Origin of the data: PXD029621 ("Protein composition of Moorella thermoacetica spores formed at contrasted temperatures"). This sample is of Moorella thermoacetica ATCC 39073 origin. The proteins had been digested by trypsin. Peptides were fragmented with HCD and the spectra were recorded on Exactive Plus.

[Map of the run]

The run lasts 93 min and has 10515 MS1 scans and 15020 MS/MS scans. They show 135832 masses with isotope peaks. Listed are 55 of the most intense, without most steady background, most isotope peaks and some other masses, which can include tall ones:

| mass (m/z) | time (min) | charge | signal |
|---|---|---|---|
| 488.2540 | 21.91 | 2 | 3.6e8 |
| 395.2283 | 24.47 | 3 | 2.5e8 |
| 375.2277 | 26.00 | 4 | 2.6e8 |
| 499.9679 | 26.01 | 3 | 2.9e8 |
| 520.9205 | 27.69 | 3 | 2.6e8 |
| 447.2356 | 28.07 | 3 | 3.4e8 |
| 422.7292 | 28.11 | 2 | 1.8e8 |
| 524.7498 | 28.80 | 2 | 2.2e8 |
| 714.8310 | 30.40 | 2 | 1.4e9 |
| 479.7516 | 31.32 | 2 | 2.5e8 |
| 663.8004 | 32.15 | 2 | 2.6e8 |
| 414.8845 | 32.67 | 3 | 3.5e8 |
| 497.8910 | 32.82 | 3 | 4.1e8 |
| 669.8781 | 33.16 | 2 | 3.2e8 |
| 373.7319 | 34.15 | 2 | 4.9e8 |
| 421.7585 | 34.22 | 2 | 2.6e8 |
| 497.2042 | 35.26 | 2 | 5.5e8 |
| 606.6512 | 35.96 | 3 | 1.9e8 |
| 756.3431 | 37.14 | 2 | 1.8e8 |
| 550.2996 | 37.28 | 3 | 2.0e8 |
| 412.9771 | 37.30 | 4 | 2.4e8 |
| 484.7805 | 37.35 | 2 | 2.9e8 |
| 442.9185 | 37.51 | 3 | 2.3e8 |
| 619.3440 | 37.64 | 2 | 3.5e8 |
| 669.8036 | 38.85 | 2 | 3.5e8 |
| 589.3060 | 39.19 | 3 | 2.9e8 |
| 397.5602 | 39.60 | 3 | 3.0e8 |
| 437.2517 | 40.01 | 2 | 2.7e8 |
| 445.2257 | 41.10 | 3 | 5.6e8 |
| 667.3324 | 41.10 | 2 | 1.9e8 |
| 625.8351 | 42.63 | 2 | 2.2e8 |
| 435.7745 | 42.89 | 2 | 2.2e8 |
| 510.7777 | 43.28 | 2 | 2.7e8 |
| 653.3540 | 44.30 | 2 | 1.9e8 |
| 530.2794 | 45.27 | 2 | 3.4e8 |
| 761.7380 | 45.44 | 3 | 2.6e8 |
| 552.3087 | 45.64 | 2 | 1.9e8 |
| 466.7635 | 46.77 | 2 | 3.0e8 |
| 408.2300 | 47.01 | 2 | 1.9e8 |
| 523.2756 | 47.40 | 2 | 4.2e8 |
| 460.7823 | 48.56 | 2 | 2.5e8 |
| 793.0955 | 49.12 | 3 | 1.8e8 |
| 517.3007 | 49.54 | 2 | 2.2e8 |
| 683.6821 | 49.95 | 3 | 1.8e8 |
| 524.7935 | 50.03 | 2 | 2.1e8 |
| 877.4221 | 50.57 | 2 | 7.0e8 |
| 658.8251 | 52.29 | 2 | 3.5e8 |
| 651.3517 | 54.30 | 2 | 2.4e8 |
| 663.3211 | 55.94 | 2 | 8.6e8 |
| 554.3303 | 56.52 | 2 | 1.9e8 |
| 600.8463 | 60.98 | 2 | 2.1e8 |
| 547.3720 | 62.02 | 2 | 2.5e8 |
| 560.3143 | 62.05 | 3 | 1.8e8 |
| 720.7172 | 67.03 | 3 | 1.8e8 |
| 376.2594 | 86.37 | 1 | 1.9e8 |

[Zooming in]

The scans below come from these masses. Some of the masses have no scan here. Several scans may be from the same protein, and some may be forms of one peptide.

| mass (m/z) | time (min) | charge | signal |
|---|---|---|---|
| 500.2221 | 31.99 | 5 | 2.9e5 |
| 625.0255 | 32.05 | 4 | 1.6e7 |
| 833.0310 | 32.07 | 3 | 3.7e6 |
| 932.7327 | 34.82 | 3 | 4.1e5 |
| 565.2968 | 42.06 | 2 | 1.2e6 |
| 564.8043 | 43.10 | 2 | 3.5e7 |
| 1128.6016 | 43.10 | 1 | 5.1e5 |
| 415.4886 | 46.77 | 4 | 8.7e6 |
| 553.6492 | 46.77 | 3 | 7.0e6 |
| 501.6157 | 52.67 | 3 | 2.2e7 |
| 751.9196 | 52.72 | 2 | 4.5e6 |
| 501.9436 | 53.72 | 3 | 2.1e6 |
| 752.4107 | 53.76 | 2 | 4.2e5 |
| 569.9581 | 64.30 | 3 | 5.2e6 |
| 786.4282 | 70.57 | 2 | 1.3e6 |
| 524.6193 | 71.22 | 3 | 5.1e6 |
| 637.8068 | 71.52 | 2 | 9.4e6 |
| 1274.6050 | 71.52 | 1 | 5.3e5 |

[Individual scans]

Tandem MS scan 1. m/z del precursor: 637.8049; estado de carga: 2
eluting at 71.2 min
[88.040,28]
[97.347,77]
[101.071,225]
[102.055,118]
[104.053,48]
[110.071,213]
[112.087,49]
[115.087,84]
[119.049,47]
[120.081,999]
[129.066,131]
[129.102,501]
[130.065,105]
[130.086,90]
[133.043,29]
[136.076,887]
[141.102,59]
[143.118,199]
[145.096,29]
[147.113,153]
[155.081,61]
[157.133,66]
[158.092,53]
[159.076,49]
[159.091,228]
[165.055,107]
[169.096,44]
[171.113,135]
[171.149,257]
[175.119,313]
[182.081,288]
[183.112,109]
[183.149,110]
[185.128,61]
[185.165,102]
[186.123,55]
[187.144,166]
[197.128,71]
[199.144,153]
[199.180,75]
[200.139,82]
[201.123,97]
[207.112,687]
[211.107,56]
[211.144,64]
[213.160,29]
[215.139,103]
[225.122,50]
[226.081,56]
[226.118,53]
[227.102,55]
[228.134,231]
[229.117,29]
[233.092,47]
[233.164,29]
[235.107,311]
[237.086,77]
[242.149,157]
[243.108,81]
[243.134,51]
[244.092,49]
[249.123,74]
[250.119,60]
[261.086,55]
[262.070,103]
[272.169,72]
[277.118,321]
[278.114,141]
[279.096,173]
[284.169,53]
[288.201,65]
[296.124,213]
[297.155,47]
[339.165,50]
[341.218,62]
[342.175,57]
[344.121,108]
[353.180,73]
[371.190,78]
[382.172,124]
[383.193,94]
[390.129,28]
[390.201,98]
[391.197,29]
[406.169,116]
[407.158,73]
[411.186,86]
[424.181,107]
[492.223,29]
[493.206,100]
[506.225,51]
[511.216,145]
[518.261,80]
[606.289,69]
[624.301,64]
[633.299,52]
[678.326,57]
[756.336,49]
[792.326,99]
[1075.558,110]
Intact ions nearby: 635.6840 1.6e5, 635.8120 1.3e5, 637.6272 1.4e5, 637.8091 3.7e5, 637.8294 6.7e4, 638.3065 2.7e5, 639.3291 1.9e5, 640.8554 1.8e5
ID: SFFELQVQNY
P(correct): 0.99
Protein: Rubrerythrin (Moth_1286, Q2RIY9)
Ions assigned: 101.071 is imm(Q); 102.055 is imm(E); 120.081 is imm(F); 136.076 is imm(Y); 182.081 is y1; 207.112 is a2; 235.107 is b2; 278.114 is y2-H2O; 279.096 is y2-NH3; 296.124 is y2; 341.218 is internal LQV; 342.175 is internal VQN; 353.180 is internal ELQ-H2O; 371.190 is internal ELQ; 382.172 is b3; 390.201 is internal FEL; 406.169 is y3-H2O; 407.158 is y3-NH3; 424.181 is y3; 493.206 is b4-H2O; 506.225 is y4-NH3; 511.216 is b4; 518.261 is internal FELQ; 606.289 is b5-H2O; 624.301 is b5

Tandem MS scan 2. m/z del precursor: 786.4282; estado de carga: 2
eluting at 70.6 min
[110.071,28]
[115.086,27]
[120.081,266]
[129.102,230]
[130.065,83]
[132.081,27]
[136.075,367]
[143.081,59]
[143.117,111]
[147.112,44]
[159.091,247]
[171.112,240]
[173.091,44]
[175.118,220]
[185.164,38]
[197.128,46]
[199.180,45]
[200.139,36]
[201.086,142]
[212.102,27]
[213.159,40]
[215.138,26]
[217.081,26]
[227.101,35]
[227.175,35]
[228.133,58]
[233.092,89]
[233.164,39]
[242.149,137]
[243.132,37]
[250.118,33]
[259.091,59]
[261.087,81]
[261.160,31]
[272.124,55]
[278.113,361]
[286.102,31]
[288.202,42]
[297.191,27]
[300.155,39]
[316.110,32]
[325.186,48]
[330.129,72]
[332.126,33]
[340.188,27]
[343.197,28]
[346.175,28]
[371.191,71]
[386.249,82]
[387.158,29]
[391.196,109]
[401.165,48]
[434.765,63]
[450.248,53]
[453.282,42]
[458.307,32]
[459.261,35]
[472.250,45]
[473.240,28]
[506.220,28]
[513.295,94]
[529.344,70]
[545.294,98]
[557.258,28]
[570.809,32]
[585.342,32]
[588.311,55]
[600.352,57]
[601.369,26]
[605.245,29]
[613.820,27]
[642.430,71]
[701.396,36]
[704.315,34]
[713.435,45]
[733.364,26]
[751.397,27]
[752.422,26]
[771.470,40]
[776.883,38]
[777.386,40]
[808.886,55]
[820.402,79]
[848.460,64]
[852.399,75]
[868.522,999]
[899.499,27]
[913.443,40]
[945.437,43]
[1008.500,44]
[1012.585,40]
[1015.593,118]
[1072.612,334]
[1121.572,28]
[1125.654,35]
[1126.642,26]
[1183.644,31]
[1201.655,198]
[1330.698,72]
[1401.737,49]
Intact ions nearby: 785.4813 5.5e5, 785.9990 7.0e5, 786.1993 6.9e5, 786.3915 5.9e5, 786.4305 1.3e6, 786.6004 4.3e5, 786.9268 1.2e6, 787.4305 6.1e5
ID: VAAEEGFPEIAAVLR
P(correct): 0.99
Protein: Rubrerythrin (Moth_1286, Q2RIY9)
Ions assigned: 115.086 is internal AA-CO; 120.081 is imm(F); 143.081 is internal AA; 143.117 is a2; 171.112 is b2; 173.091 is internal AE-CO; 175.118 is y1; 185.164 is internal VL-CO; 201.086 is internal AE; 213.159 is internal VL; 215.138 is internal EI-CO; 227.101 is internal PE; 242.149 is b3; 243.132 is internal EI; 259.091 is internal EE; 272.124 is internal AAE; 288.202 is y2; 316.110 is internal EEG; 330.129 is internal AEE; 340.188 is internal PEI; 343.197 is a4; 371.191 is b4; 401.165 is internal AAEE; 434.765 is y8++; 458.307 is y4; 529.344 is y5; 557.258 is b6; 642.430 is y6; 771.470 is y7; 868.522 is y8; 1015.593 is y9; 1072.612 is y10; 1183.644 is y11-H2O; 1201.655 is y11; 1330.698 is y12; 1401.737 is y13

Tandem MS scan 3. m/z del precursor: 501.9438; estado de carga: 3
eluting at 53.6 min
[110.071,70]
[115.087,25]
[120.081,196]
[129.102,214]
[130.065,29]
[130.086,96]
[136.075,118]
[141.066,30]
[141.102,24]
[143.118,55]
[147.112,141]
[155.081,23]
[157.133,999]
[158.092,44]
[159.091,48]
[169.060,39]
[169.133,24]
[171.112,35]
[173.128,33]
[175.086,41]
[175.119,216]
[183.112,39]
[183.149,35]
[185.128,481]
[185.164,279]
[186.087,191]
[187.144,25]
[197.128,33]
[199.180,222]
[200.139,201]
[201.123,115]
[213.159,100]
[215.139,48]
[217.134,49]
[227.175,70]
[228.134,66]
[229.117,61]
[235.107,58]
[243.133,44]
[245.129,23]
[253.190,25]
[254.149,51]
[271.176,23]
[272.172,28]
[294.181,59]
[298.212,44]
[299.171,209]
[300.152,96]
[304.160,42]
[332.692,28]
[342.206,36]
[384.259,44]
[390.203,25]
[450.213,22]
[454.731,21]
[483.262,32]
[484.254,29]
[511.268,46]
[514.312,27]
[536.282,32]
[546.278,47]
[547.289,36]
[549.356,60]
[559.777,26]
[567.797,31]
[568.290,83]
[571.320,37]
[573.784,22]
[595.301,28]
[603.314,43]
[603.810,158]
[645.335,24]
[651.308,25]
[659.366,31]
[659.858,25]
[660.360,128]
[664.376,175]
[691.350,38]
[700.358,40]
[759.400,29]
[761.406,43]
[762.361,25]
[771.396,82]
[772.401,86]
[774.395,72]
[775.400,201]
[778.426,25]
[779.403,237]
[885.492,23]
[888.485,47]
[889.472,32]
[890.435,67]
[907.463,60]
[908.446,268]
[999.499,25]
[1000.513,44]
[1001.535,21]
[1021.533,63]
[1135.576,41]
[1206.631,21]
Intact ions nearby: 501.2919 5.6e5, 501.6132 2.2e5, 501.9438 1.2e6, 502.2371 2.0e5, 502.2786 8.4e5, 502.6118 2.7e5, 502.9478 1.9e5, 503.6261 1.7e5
ID: ALLANIEN[Deamidated]DRVFK
P(correct): 0.99
Protein: Rubrerythrin (Moth_1286, Q2RIY9)
Ions assigned: 120.081 is imm(F); 129.102 is y1-H2O; 130.086 is y1-NH3; 147.112 is y1; 157.133 is a2; 158.092 is internal AN-CO; 185.128 is b2; 186.087 is internal AN; 197.128 is y3++; 199.180 is internal LL-CO; 200.139 is internal NI-CO; 215.139 is internal IE-CO; 227.175 is internal LL; 228.134 is internal NI; 243.133 is internal IE; 294.181 is y2; 298.212 is b3; 299.171 is internal LAN; 332.692 is y5++; 390.203 is y6++; 454.731 is y7++; 511.268 is y8++; 547.289 is b10-H2O++; 549.356 is y4; 559.777 is y9-NH3++; 568.290 is y9++; 595.301 is y10-NH3++; 603.810 is y10++; 664.376 is y5; 779.403 is y6; 890.435 is y7-H2O; 908.446 is y7; 1021.533 is y8; 1135.576 is y9

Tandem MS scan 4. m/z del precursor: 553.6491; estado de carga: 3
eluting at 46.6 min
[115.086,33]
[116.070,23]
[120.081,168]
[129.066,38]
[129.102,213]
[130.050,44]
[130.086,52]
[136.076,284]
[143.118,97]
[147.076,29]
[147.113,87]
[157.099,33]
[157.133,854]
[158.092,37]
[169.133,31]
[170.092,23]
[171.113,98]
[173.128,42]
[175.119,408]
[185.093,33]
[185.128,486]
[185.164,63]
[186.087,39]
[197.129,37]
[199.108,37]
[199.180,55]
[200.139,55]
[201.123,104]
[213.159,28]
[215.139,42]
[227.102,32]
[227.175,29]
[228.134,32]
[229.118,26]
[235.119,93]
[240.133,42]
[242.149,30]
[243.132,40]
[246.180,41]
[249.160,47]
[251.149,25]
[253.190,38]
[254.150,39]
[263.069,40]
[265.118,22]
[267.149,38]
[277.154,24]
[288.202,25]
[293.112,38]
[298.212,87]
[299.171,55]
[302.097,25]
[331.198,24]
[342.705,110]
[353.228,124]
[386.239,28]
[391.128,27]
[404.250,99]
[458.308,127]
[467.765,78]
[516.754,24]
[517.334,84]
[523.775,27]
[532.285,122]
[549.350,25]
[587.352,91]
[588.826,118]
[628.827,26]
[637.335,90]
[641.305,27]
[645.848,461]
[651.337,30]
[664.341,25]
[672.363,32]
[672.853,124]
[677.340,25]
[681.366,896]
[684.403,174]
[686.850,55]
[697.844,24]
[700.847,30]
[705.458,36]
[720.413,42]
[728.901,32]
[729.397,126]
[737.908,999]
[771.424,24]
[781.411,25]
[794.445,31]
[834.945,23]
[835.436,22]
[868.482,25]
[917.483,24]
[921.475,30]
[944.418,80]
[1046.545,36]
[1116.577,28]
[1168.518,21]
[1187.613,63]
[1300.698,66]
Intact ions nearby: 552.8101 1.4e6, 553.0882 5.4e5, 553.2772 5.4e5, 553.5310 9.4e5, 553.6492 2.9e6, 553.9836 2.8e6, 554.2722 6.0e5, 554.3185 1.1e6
Against scan 3, the neutral mass is about 155.12 Da heavier. The peaks in common include that scan's b2 and b3. Moved by the same mass, divided by the ion's charge: that scan's y6++ to 467.765 (y7++ here), y7++ to 532.285 (y8++ here), y8++ to 588.826 (y9++ here), y9++ to 645.848 (y10++ here), y10++ to 681.366 (y11++ here).
ID: ALLANIENDRVFKR
P(correct): 0.99
Protein: Rubrerythrin (Moth_1286, Q2RIY9)
Ions assigned: 120.081 is imm(F); 157.133 is a2; 158.092 is y1-NH3; 175.119 is y1; 185.128 is b2; 186.087 is internal AN; 199.180 is internal LL-CO; 200.139 is internal NI-CO; 215.139 is internal IE-CO; 227.175 is internal LL; 228.134 is internal NI; 243.132 is internal IE; 298.212 is b3; 299.171 is internal LAN; 353.228 is y5++; 467.765 is y7++; 523.775 is y8-NH3++; 532.285 is y8++; 549.350 is y4; 588.826 is y9++; 637.335 is y10-NH3++; 645.848 is y10++; 672.363 is y11-H2O++; 672.853 is y11-NH3++; 681.366 is y11++; 728.901 is y12-H2O++; 729.397 is y12-NH3++; 737.908 is y12++; 794.445 is y13++; 1046.545 is y8-NH3

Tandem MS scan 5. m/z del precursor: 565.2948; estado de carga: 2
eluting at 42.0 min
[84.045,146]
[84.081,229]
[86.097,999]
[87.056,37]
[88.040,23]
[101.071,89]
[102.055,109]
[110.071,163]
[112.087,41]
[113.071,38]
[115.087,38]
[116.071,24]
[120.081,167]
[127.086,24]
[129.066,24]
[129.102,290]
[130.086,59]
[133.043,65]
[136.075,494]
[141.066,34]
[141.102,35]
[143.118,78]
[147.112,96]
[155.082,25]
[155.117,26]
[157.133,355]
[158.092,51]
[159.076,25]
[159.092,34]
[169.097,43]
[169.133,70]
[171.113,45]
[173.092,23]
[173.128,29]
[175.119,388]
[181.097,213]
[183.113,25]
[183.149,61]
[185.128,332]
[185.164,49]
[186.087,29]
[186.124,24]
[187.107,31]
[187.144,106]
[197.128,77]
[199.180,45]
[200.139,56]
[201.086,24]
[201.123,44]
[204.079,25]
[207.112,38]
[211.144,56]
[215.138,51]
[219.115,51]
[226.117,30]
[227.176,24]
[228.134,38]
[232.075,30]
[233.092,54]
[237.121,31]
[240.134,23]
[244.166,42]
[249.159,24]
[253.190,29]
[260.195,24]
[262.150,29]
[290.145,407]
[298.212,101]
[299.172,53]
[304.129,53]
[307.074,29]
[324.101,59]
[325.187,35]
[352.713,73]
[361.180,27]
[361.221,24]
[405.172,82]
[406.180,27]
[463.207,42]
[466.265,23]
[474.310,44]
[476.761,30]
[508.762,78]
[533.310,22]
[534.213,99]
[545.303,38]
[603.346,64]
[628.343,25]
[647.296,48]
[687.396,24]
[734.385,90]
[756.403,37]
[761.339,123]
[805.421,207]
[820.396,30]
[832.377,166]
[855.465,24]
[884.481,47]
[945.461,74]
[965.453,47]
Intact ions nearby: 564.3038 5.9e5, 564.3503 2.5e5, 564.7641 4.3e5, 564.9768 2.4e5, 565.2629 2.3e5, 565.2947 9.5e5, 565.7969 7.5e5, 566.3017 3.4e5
Against scan 3, the neutral mass is about 374.23 Da lighter. Recurring here: scan 3's b2 and b3. Shifted by that mass: scan 3's y4 to 175.119 (y1 here), y5 to 290.145 (y2 here), y6 to 405.172 (y3 here), y7 to 534.213 (y4 here), y8 to 647.296 (y5 here).
ID: ALLANIEN[Deamidated]DR
P(correct): 0.99
Protein: Rubrerythrin (Moth_1286, Q2RIY9)
Ions assigned: 84.045 is imm(E-H2O); 86.097 is imm(L/I); 87.056 is imm(N); 88.040 is imm(D); 102.055 is imm(E); 112.087 is imm(R-NH3); 157.133 is a2; 158.092 is y1-NH3; 175.119 is y1; 185.128 is b2; 290.145 is y2; 298.212 is b3; 299.172 is internal LAN; 405.172 is y3; 466.265 is b5-NH3; 534.213 is y4; 647.296 is y5; 761.339 is y6; 832.377 is y7; 945.461 is y8

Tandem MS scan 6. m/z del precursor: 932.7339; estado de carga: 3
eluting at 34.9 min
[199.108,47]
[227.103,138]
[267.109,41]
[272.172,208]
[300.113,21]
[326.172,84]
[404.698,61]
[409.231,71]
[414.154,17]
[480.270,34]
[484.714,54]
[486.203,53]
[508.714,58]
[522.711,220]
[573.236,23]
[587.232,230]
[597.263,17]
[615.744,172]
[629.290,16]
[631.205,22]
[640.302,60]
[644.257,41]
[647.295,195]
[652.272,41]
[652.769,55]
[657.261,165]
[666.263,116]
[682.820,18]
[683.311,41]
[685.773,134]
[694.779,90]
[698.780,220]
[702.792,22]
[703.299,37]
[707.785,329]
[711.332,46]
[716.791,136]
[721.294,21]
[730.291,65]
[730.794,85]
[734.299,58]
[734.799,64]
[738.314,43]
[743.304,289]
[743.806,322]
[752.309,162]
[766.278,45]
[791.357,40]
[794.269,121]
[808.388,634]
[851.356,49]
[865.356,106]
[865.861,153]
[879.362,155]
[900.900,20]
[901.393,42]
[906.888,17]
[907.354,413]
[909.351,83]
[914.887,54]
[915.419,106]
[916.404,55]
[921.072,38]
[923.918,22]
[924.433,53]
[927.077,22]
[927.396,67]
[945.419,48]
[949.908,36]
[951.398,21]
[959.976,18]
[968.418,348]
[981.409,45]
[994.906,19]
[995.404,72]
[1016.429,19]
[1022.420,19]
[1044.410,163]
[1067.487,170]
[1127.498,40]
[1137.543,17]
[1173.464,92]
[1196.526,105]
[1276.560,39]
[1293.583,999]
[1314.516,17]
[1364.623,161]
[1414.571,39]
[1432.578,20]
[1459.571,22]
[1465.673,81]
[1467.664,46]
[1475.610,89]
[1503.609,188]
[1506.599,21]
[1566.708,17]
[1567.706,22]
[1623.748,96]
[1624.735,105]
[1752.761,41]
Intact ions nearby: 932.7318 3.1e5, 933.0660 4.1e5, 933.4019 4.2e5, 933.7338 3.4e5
ID: C[Pyro-carbamidomethyl]RNC[Carbamidomethyl]GYIHEGTTAPEVC[Carbamidomethyl]PAC[Carbamidomethyl]AHPR
P(correct): 0.75
Protein: Rubrerythrin (Moth_1286, Q2RIY9), if the peptide is right
Ions assigned: 199.108 is internal PE-CO; 227.103 is internal PE; 267.109 is internal HE; 272.172 is y2; 300.113 is b2; 326.172 is internal PEV; 404.698 is y7++; 409.231 is y3; 414.154 is b3; 480.270 is y4; 484.714 is y8++; 486.203 is internal PEVC[Carbamidomethyl]; 522.711 is b8++; 587.232 is b9++; 615.744 is b10++; 631.205 is b5; 640.302 is y5; 647.295 is y11++; 657.261 is b11-H2O++; 666.263 is b11++; 682.820 is y12++; 707.785 is b12-H2O++; 711.332 is y6; 716.791 is b12++; 743.304 is b13-H2O++; 743.806 is b13-NH3++; 752.309 is b13++; 766.278 is a6; 791.357 is y7-NH3; 794.269 is b6; 808.388 is y7; 865.356 is b15++; 865.861 is b15++ 13C; 879.362 is a7; 907.354 is b7; 914.887 is b16++; 945.419 is y17++; 951.398 is y8-NH3; 968.418 is y8; 994.906 is b17++; 1044.410 is b8; 1067.487 is y9; 1173.464 is b9; 1196.526 is y10; 1276.560 is y11-NH3; 1293.583 is y11; 1314.516 is b11-NH3; 1364.623 is y12; 1414.571 is b12-H2O; 1432.578 is b12; 1465.673 is y13; 1475.610 is a13; 1503.609 is b13; 1566.708 is y14; 1567.706 is y14 13C; 1623.748 is y15; 1752.761 is y16

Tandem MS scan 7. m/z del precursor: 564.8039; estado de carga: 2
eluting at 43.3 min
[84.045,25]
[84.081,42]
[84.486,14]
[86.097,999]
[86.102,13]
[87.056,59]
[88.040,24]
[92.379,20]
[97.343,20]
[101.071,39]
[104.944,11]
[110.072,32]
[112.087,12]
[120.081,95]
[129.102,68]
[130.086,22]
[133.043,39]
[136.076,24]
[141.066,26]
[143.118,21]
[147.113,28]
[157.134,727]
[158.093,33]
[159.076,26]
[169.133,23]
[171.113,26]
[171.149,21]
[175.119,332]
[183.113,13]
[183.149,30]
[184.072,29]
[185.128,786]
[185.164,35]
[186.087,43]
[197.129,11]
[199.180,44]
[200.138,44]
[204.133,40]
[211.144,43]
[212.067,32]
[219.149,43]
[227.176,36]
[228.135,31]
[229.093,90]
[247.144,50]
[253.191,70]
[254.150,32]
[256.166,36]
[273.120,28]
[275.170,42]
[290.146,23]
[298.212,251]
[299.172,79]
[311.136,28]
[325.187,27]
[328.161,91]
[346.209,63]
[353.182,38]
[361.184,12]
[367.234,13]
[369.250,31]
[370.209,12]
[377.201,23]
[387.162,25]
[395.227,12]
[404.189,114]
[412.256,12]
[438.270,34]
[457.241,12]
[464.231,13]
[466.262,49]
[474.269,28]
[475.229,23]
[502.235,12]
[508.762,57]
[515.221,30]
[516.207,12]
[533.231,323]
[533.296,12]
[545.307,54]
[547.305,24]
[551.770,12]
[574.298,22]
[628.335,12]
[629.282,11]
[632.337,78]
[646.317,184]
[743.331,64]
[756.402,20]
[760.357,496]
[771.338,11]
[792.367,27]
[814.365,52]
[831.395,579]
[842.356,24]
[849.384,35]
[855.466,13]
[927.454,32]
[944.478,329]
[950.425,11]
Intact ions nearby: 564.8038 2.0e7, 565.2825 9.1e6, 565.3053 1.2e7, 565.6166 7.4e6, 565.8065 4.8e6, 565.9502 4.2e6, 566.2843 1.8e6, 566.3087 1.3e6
Relative to scan 5, the neutral mass is about 0.98 Da lighter. The peaks in common include scan 5's b2, b3, y1 and y2. Shifted by that mass: that scan's y3 to 404.189, y4 to 533.231, y5 to 646.317, y6 to 760.357, y7 to 831.395.
ID: ALLANIENDR
P(correct): 0.99
Protein: Rubrerythrin (Moth_1286, Q2RIY9)
Ions assigned: 84.045 is imm(E-H2O); 86.097 is imm(L/I); 87.056 is imm(N); 88.040 is imm(D); 112.087 is imm(R-NH3); 157.134 is a2; 158.093 is y1-NH3; 175.119 is y1; 185.128 is b2; 186.087 is internal AN; 199.180 is internal LL-CO; 200.138 is internal NI-CO; 227.176 is internal LL; 228.135 is internal NI; 273.120 is y2-NH3; 290.146 is y2; 298.212 is b3; 299.172 is internal LAN; 369.250 is b4; 387.162 is y3-NH3; 404.189 is y3; 412.256 is internal LLAN; 464.231 is y8-NH3++; 466.262 is b5-NH3; 515.221 is y4-H2O; 516.207 is y4-NH3; 533.231 is y4; 646.317 is y5; 743.331 is y6-NH3; 760.357 is y6; 814.365 is y7-NH3; 831.395 is y7; 927.454 is y8-NH3; 944.478 is y8
Probably mixed in: NNVFVVATGC[Carbamidomethyl]SAQAAGK (3+, m/z 565.28): 147.113 is y1; 204.133 is y2; 229.093 is b2; 275.170 is y3; 328.161 is b3; 346.209 is y4; 474.269 is y5; 475.229 is b4; 545.307 is y6; 574.298 is b5; 632.337 is y7; 792.367 is y8; 849.384 is y9

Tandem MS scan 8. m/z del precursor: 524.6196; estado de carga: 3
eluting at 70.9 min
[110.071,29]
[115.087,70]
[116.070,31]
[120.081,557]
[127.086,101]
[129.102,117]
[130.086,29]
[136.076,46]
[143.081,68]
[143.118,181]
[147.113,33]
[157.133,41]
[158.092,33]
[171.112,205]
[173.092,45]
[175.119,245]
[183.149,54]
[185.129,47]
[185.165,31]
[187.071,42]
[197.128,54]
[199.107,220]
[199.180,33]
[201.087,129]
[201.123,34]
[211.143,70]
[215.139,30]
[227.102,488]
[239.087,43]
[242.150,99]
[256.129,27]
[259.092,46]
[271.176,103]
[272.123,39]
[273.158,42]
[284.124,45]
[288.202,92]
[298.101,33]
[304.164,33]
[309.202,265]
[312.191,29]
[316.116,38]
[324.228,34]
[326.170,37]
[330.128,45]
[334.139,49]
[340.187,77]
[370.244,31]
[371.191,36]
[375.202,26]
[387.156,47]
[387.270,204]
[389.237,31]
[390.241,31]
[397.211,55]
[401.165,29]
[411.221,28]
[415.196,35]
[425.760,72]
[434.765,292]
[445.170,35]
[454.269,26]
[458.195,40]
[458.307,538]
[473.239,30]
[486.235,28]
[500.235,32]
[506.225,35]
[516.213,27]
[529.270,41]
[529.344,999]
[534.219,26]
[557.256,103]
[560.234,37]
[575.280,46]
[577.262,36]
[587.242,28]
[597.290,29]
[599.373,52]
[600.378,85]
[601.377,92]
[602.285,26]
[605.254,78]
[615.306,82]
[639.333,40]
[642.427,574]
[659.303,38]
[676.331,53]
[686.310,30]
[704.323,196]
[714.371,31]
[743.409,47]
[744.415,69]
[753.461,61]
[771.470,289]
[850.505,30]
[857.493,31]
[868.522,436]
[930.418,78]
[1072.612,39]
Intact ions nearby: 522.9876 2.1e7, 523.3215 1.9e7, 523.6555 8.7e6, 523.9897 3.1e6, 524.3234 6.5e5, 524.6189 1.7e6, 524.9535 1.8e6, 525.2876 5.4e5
The same neutral mass as scan 2, at another charge and at about the same time. The peaks in common include that scan's y2, y4, y5, y6, y7, y8, y8++ and y10.
ID: VAAEEGFPEIAAVLR
P(correct): 0.99
Protein: Rubrerythrin (Moth_1286, Q2RIY9)
Ions assigned: 115.087 is internal AA-CO; 120.081 is imm(F); 143.081 is internal AA; 143.118 is a2; 157.133 is internal IA-CO; 158.092 is y1-NH3; 171.112 is b2; 173.092 is internal AE-CO; 175.119 is y1; 185.129 is internal IA; 187.071 is internal EG; 199.107 is internal PE-CO; 201.087 is internal AE; 227.102 is internal PE; 242.150 is b3; 259.092 is internal EE; 271.176 is y2-NH3; 272.123 is internal AAE; 288.202 is y2; 330.128 is internal AEE; 334.139 is internal EGF; 340.187 is internal PEI; 370.244 is y3-NH3; 371.191 is b4; 387.270 is y3; 401.165 is internal AAEE; 411.221 is internal PEIA; 425.760 is y8-H2O++; 434.765 is y8++; 458.307 is y4; 500.235 is b5; 529.344 is y5; 557.256 is b6; 642.427 is y6; 676.331 is a7; 686.310 is b7-H2O; 704.323 is b7; 753.461 is y7-H2O; 771.470 is y7; 850.505 is y8-H2O; 868.522 is y8; 930.418 is b9; 1072.612 is y10

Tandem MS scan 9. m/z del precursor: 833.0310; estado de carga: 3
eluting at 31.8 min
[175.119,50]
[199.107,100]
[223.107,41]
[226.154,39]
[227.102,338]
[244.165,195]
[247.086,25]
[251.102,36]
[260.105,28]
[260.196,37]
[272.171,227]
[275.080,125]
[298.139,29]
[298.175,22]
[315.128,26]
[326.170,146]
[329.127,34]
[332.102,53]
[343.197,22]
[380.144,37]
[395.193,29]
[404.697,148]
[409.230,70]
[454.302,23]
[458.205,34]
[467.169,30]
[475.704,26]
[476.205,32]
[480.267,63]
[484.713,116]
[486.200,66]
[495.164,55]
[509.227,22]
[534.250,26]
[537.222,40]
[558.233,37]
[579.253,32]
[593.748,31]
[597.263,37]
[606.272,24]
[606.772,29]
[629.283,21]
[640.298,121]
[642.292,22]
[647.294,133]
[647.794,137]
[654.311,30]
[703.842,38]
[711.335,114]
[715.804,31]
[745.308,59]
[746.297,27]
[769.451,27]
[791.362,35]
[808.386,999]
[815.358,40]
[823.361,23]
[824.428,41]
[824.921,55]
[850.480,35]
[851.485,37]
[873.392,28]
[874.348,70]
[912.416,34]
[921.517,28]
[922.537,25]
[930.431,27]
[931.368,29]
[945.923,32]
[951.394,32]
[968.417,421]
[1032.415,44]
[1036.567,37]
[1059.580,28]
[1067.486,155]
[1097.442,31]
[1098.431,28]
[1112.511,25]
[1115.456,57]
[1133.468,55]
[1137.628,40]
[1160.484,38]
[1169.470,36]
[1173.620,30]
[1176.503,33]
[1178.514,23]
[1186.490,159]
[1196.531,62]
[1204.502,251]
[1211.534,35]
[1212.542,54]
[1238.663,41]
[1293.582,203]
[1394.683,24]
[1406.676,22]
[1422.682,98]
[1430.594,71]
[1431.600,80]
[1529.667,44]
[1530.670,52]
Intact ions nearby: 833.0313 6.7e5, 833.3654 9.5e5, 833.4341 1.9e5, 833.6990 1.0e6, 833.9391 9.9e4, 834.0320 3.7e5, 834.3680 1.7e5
ID: NC[Carbamidomethyl]GYIHEGTTAPEVC[Carbamidomethyl]PAC[Carbamidomethyl]AHPR
P(correct): 0.99
Protein: Rubrerythrin (Moth_1286, Q2RIY9)
Ions assigned: 175.119 is y1; 199.107 is internal PE-CO; 227.102 is internal PE; 247.086 is a2; 260.105 is internal VC[Carbamidomethyl]; 272.171 is y2; 275.080 is b2; 298.139 is internal APE; 326.170 is internal PEV; 329.127 is internal C[Carbamidomethyl]PA; 332.102 is b3; 404.697 is y7++; 409.230 is y3; 467.169 is a4; 480.267 is y4; 484.713 is y8++; 486.200 is internal PEVC[Carbamidomethyl]; 495.164 is b4; 534.250 is y9++; 537.222 is internal PAC[Carbamidomethyl]AH; 558.233 is b10-H2O++; 593.748 is b11-H2O++; 640.298 is y5; 647.294 is y11++; 647.794 is y11++ 13C; 711.335 is y6; 715.804 is b13++; 745.308 is b6; 791.362 is y7-NH3; 808.386 is y7; 874.348 is b7; 931.368 is b8; 951.394 is y8-NH3; 968.417 is y8; 1032.415 is b9; 1067.486 is y9; 1115.456 is b10-H2O; 1133.468 is b10; 1176.503 is a11; 1178.514 is y10-H2O; 1186.490 is b11-H2O; 1196.531 is y10; 1204.502 is b11; 1293.582 is y11; 1430.594 is b13; 1431.600 is b13 13C; 1529.667 is b14; 1530.670 is b14 13C

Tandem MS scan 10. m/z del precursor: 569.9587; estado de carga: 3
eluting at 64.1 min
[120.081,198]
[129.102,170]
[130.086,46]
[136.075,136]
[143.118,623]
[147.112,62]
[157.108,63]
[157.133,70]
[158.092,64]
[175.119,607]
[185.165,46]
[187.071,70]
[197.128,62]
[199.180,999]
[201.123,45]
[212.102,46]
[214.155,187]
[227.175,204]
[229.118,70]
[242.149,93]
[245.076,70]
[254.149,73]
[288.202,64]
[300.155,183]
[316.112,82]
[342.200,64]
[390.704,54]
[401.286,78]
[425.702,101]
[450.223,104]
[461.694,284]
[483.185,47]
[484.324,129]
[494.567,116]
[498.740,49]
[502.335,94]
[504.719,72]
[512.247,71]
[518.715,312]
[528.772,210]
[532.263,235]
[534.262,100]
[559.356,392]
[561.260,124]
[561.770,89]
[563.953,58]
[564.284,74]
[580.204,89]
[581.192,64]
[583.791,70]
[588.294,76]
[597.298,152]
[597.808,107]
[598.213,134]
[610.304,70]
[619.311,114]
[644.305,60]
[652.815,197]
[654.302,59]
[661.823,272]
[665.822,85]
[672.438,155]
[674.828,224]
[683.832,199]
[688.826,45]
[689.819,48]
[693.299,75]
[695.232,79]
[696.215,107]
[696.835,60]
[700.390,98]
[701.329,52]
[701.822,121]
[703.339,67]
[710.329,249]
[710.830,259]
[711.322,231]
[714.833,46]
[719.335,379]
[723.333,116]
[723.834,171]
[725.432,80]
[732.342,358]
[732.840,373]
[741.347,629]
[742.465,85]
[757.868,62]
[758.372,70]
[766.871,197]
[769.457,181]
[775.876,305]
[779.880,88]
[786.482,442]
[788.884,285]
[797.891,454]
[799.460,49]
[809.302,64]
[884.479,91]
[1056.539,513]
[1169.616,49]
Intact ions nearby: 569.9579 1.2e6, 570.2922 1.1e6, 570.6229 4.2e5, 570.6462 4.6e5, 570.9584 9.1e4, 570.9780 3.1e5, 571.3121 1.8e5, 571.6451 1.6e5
ID: no reliable match

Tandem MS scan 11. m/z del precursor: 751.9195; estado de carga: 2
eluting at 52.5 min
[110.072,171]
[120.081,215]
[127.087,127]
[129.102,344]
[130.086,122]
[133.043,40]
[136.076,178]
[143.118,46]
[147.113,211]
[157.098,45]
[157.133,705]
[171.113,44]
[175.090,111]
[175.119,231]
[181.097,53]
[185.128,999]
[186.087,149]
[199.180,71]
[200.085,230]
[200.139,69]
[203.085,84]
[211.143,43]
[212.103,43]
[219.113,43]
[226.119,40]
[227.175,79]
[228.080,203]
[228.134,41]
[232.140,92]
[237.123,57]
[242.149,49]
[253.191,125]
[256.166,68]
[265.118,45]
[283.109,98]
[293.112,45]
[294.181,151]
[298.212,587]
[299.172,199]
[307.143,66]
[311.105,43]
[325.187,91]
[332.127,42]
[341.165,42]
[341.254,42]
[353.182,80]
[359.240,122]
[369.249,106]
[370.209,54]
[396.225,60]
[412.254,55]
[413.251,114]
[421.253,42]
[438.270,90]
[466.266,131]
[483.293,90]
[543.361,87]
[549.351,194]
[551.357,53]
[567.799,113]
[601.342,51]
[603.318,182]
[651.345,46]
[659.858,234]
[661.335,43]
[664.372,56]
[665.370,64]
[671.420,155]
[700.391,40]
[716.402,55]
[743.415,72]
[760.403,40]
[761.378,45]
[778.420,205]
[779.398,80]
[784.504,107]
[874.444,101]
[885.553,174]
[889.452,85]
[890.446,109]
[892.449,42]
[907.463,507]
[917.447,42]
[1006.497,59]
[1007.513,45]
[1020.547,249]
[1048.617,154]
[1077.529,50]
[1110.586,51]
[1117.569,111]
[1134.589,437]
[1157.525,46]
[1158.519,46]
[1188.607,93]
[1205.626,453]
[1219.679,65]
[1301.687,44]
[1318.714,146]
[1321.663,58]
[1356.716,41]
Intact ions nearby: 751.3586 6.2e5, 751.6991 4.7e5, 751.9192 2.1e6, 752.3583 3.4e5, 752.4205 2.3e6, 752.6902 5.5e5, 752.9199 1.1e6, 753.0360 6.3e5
Against scan 3, the neutral mass is about 0.99 Da lighter. The peaks in common include scan 3's b2, b3, y1, y2, y4 and y5. Moved by the same mass, divided by the ion's charge: scan 3's y6 to 778.420, y7 to 907.463, y8 to 1020.547, y9 to 1134.589, y9++ to 567.799.
ID: ALLANIENDRVFK
P(correct): 0.99
Protein: Rubrerythrin (Moth_1286, Q2RIY9)
Ions assigned: 120.081 is imm(F); 129.102 is y1-H2O; 130.086 is y1-NH3; 147.113 is y1; 157.133 is a2; 185.128 is b2; 186.087 is internal AN; 199.180 is internal LL-CO; 200.139 is internal NI-CO; 227.175 is internal LL; 228.134 is internal NI; 294.181 is y2; 298.212 is b3; 299.172 is internal LAN; 341.254 is a4; 369.249 is b4; 412.254 is internal LLAN; 466.266 is b5-NH3; 483.293 is b5; 549.351 is y4; 567.799 is y9++; 603.318 is y10++; 651.345 is y11-NH3++; 659.858 is y11++; 664.372 is y5; 716.402 is y12++; 760.403 is y6-H2O; 778.420 is y6; 889.452 is y7-H2O; 907.463 is y7; 1020.547 is y8; 1110.586 is b10; 1117.569 is y9-NH3; 1134.589 is y9; 1188.607 is y10-NH3; 1205.626 is y10; 1301.687 is y11-NH3; 1318.714 is y11; 1356.716 is b12

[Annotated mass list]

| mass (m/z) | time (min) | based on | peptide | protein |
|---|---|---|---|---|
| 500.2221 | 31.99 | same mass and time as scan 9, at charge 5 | NC[Carbamidomethyl]GYIHEGTTAPEVC[Carbamidomethyl]PAC[Carbamidomethyl]AHPR | Rubrerythrin (Q2RIY9) |
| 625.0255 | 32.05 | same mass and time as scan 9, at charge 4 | NC[Carbamidomethyl]GYIHEGTTAPEVC[Carbamidomethyl]PAC[Carbamidomethyl]AHPR | Rubrerythrin (Q2RIY9) |
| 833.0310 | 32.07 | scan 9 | NC[Carbamidomethyl]GYIHEGTTAPEVC[Carbamidomethyl]PAC[Carbamidomethyl]AHPR | Rubrerythrin (Q2RIY9) |
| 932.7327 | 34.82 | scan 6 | C[Pyro-carbamidomethyl]RNC[Carbamidomethyl]GYIHEGTTAPEVC[Carbamidomethyl]PAC[Carbamidomethyl]AHPR (uncertain) | Rubrerythrin (Q2RIY9), if the peptide is right |
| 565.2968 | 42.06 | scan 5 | ALLANIEN[Deamidated]DR | Rubrerythrin (Q2RIY9) |
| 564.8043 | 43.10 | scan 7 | ALLANIENDR | Rubrerythrin (Q2RIY9) |
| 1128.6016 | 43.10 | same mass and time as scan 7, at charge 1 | ALLANIENDR | Rubrerythrin (Q2RIY9) |
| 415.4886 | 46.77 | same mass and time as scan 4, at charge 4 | ALLANIENDRVFKR | Rubrerythrin (Q2RIY9) |
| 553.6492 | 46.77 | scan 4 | ALLANIENDRVFKR | Rubrerythrin (Q2RIY9) |
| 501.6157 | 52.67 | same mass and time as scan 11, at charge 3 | ALLANIENDRVFK | Rubrerythrin (Q2RIY9) |
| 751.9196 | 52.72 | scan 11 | ALLANIENDRVFK | Rubrerythrin (Q2RIY9) |
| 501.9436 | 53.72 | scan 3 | ALLANIEN[Deamidated]DRVFK | Rubrerythrin (Q2RIY9) |
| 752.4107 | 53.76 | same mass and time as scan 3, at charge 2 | ALLANIEN[Deamidated]DRVFK | Rubrerythrin (Q2RIY9) |
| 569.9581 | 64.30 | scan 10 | no label | - |
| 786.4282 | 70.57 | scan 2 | VAAEEGFPEIAAVLR | Rubrerythrin (Q2RIY9) |
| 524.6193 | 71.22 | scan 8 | VAAEEGFPEIAAVLR | Rubrerythrin (Q2RIY9) |
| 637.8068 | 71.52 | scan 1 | SFFELQVQNY | Rubrerythrin (Q2RIY9) |
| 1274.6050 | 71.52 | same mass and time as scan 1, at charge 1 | SFFELQVQNY | Rubrerythrin (Q2RIY9) |

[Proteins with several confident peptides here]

- Scans 1, 2, 3, 4, 5, 7, 8, 9 and 11: 6 peptides of Rubrerythrin (Moth_1286, Q2RIY9). These scans cover residues 108-122, 137-150 and 160-191 of its 191 residues. Scan 6 may belong here too.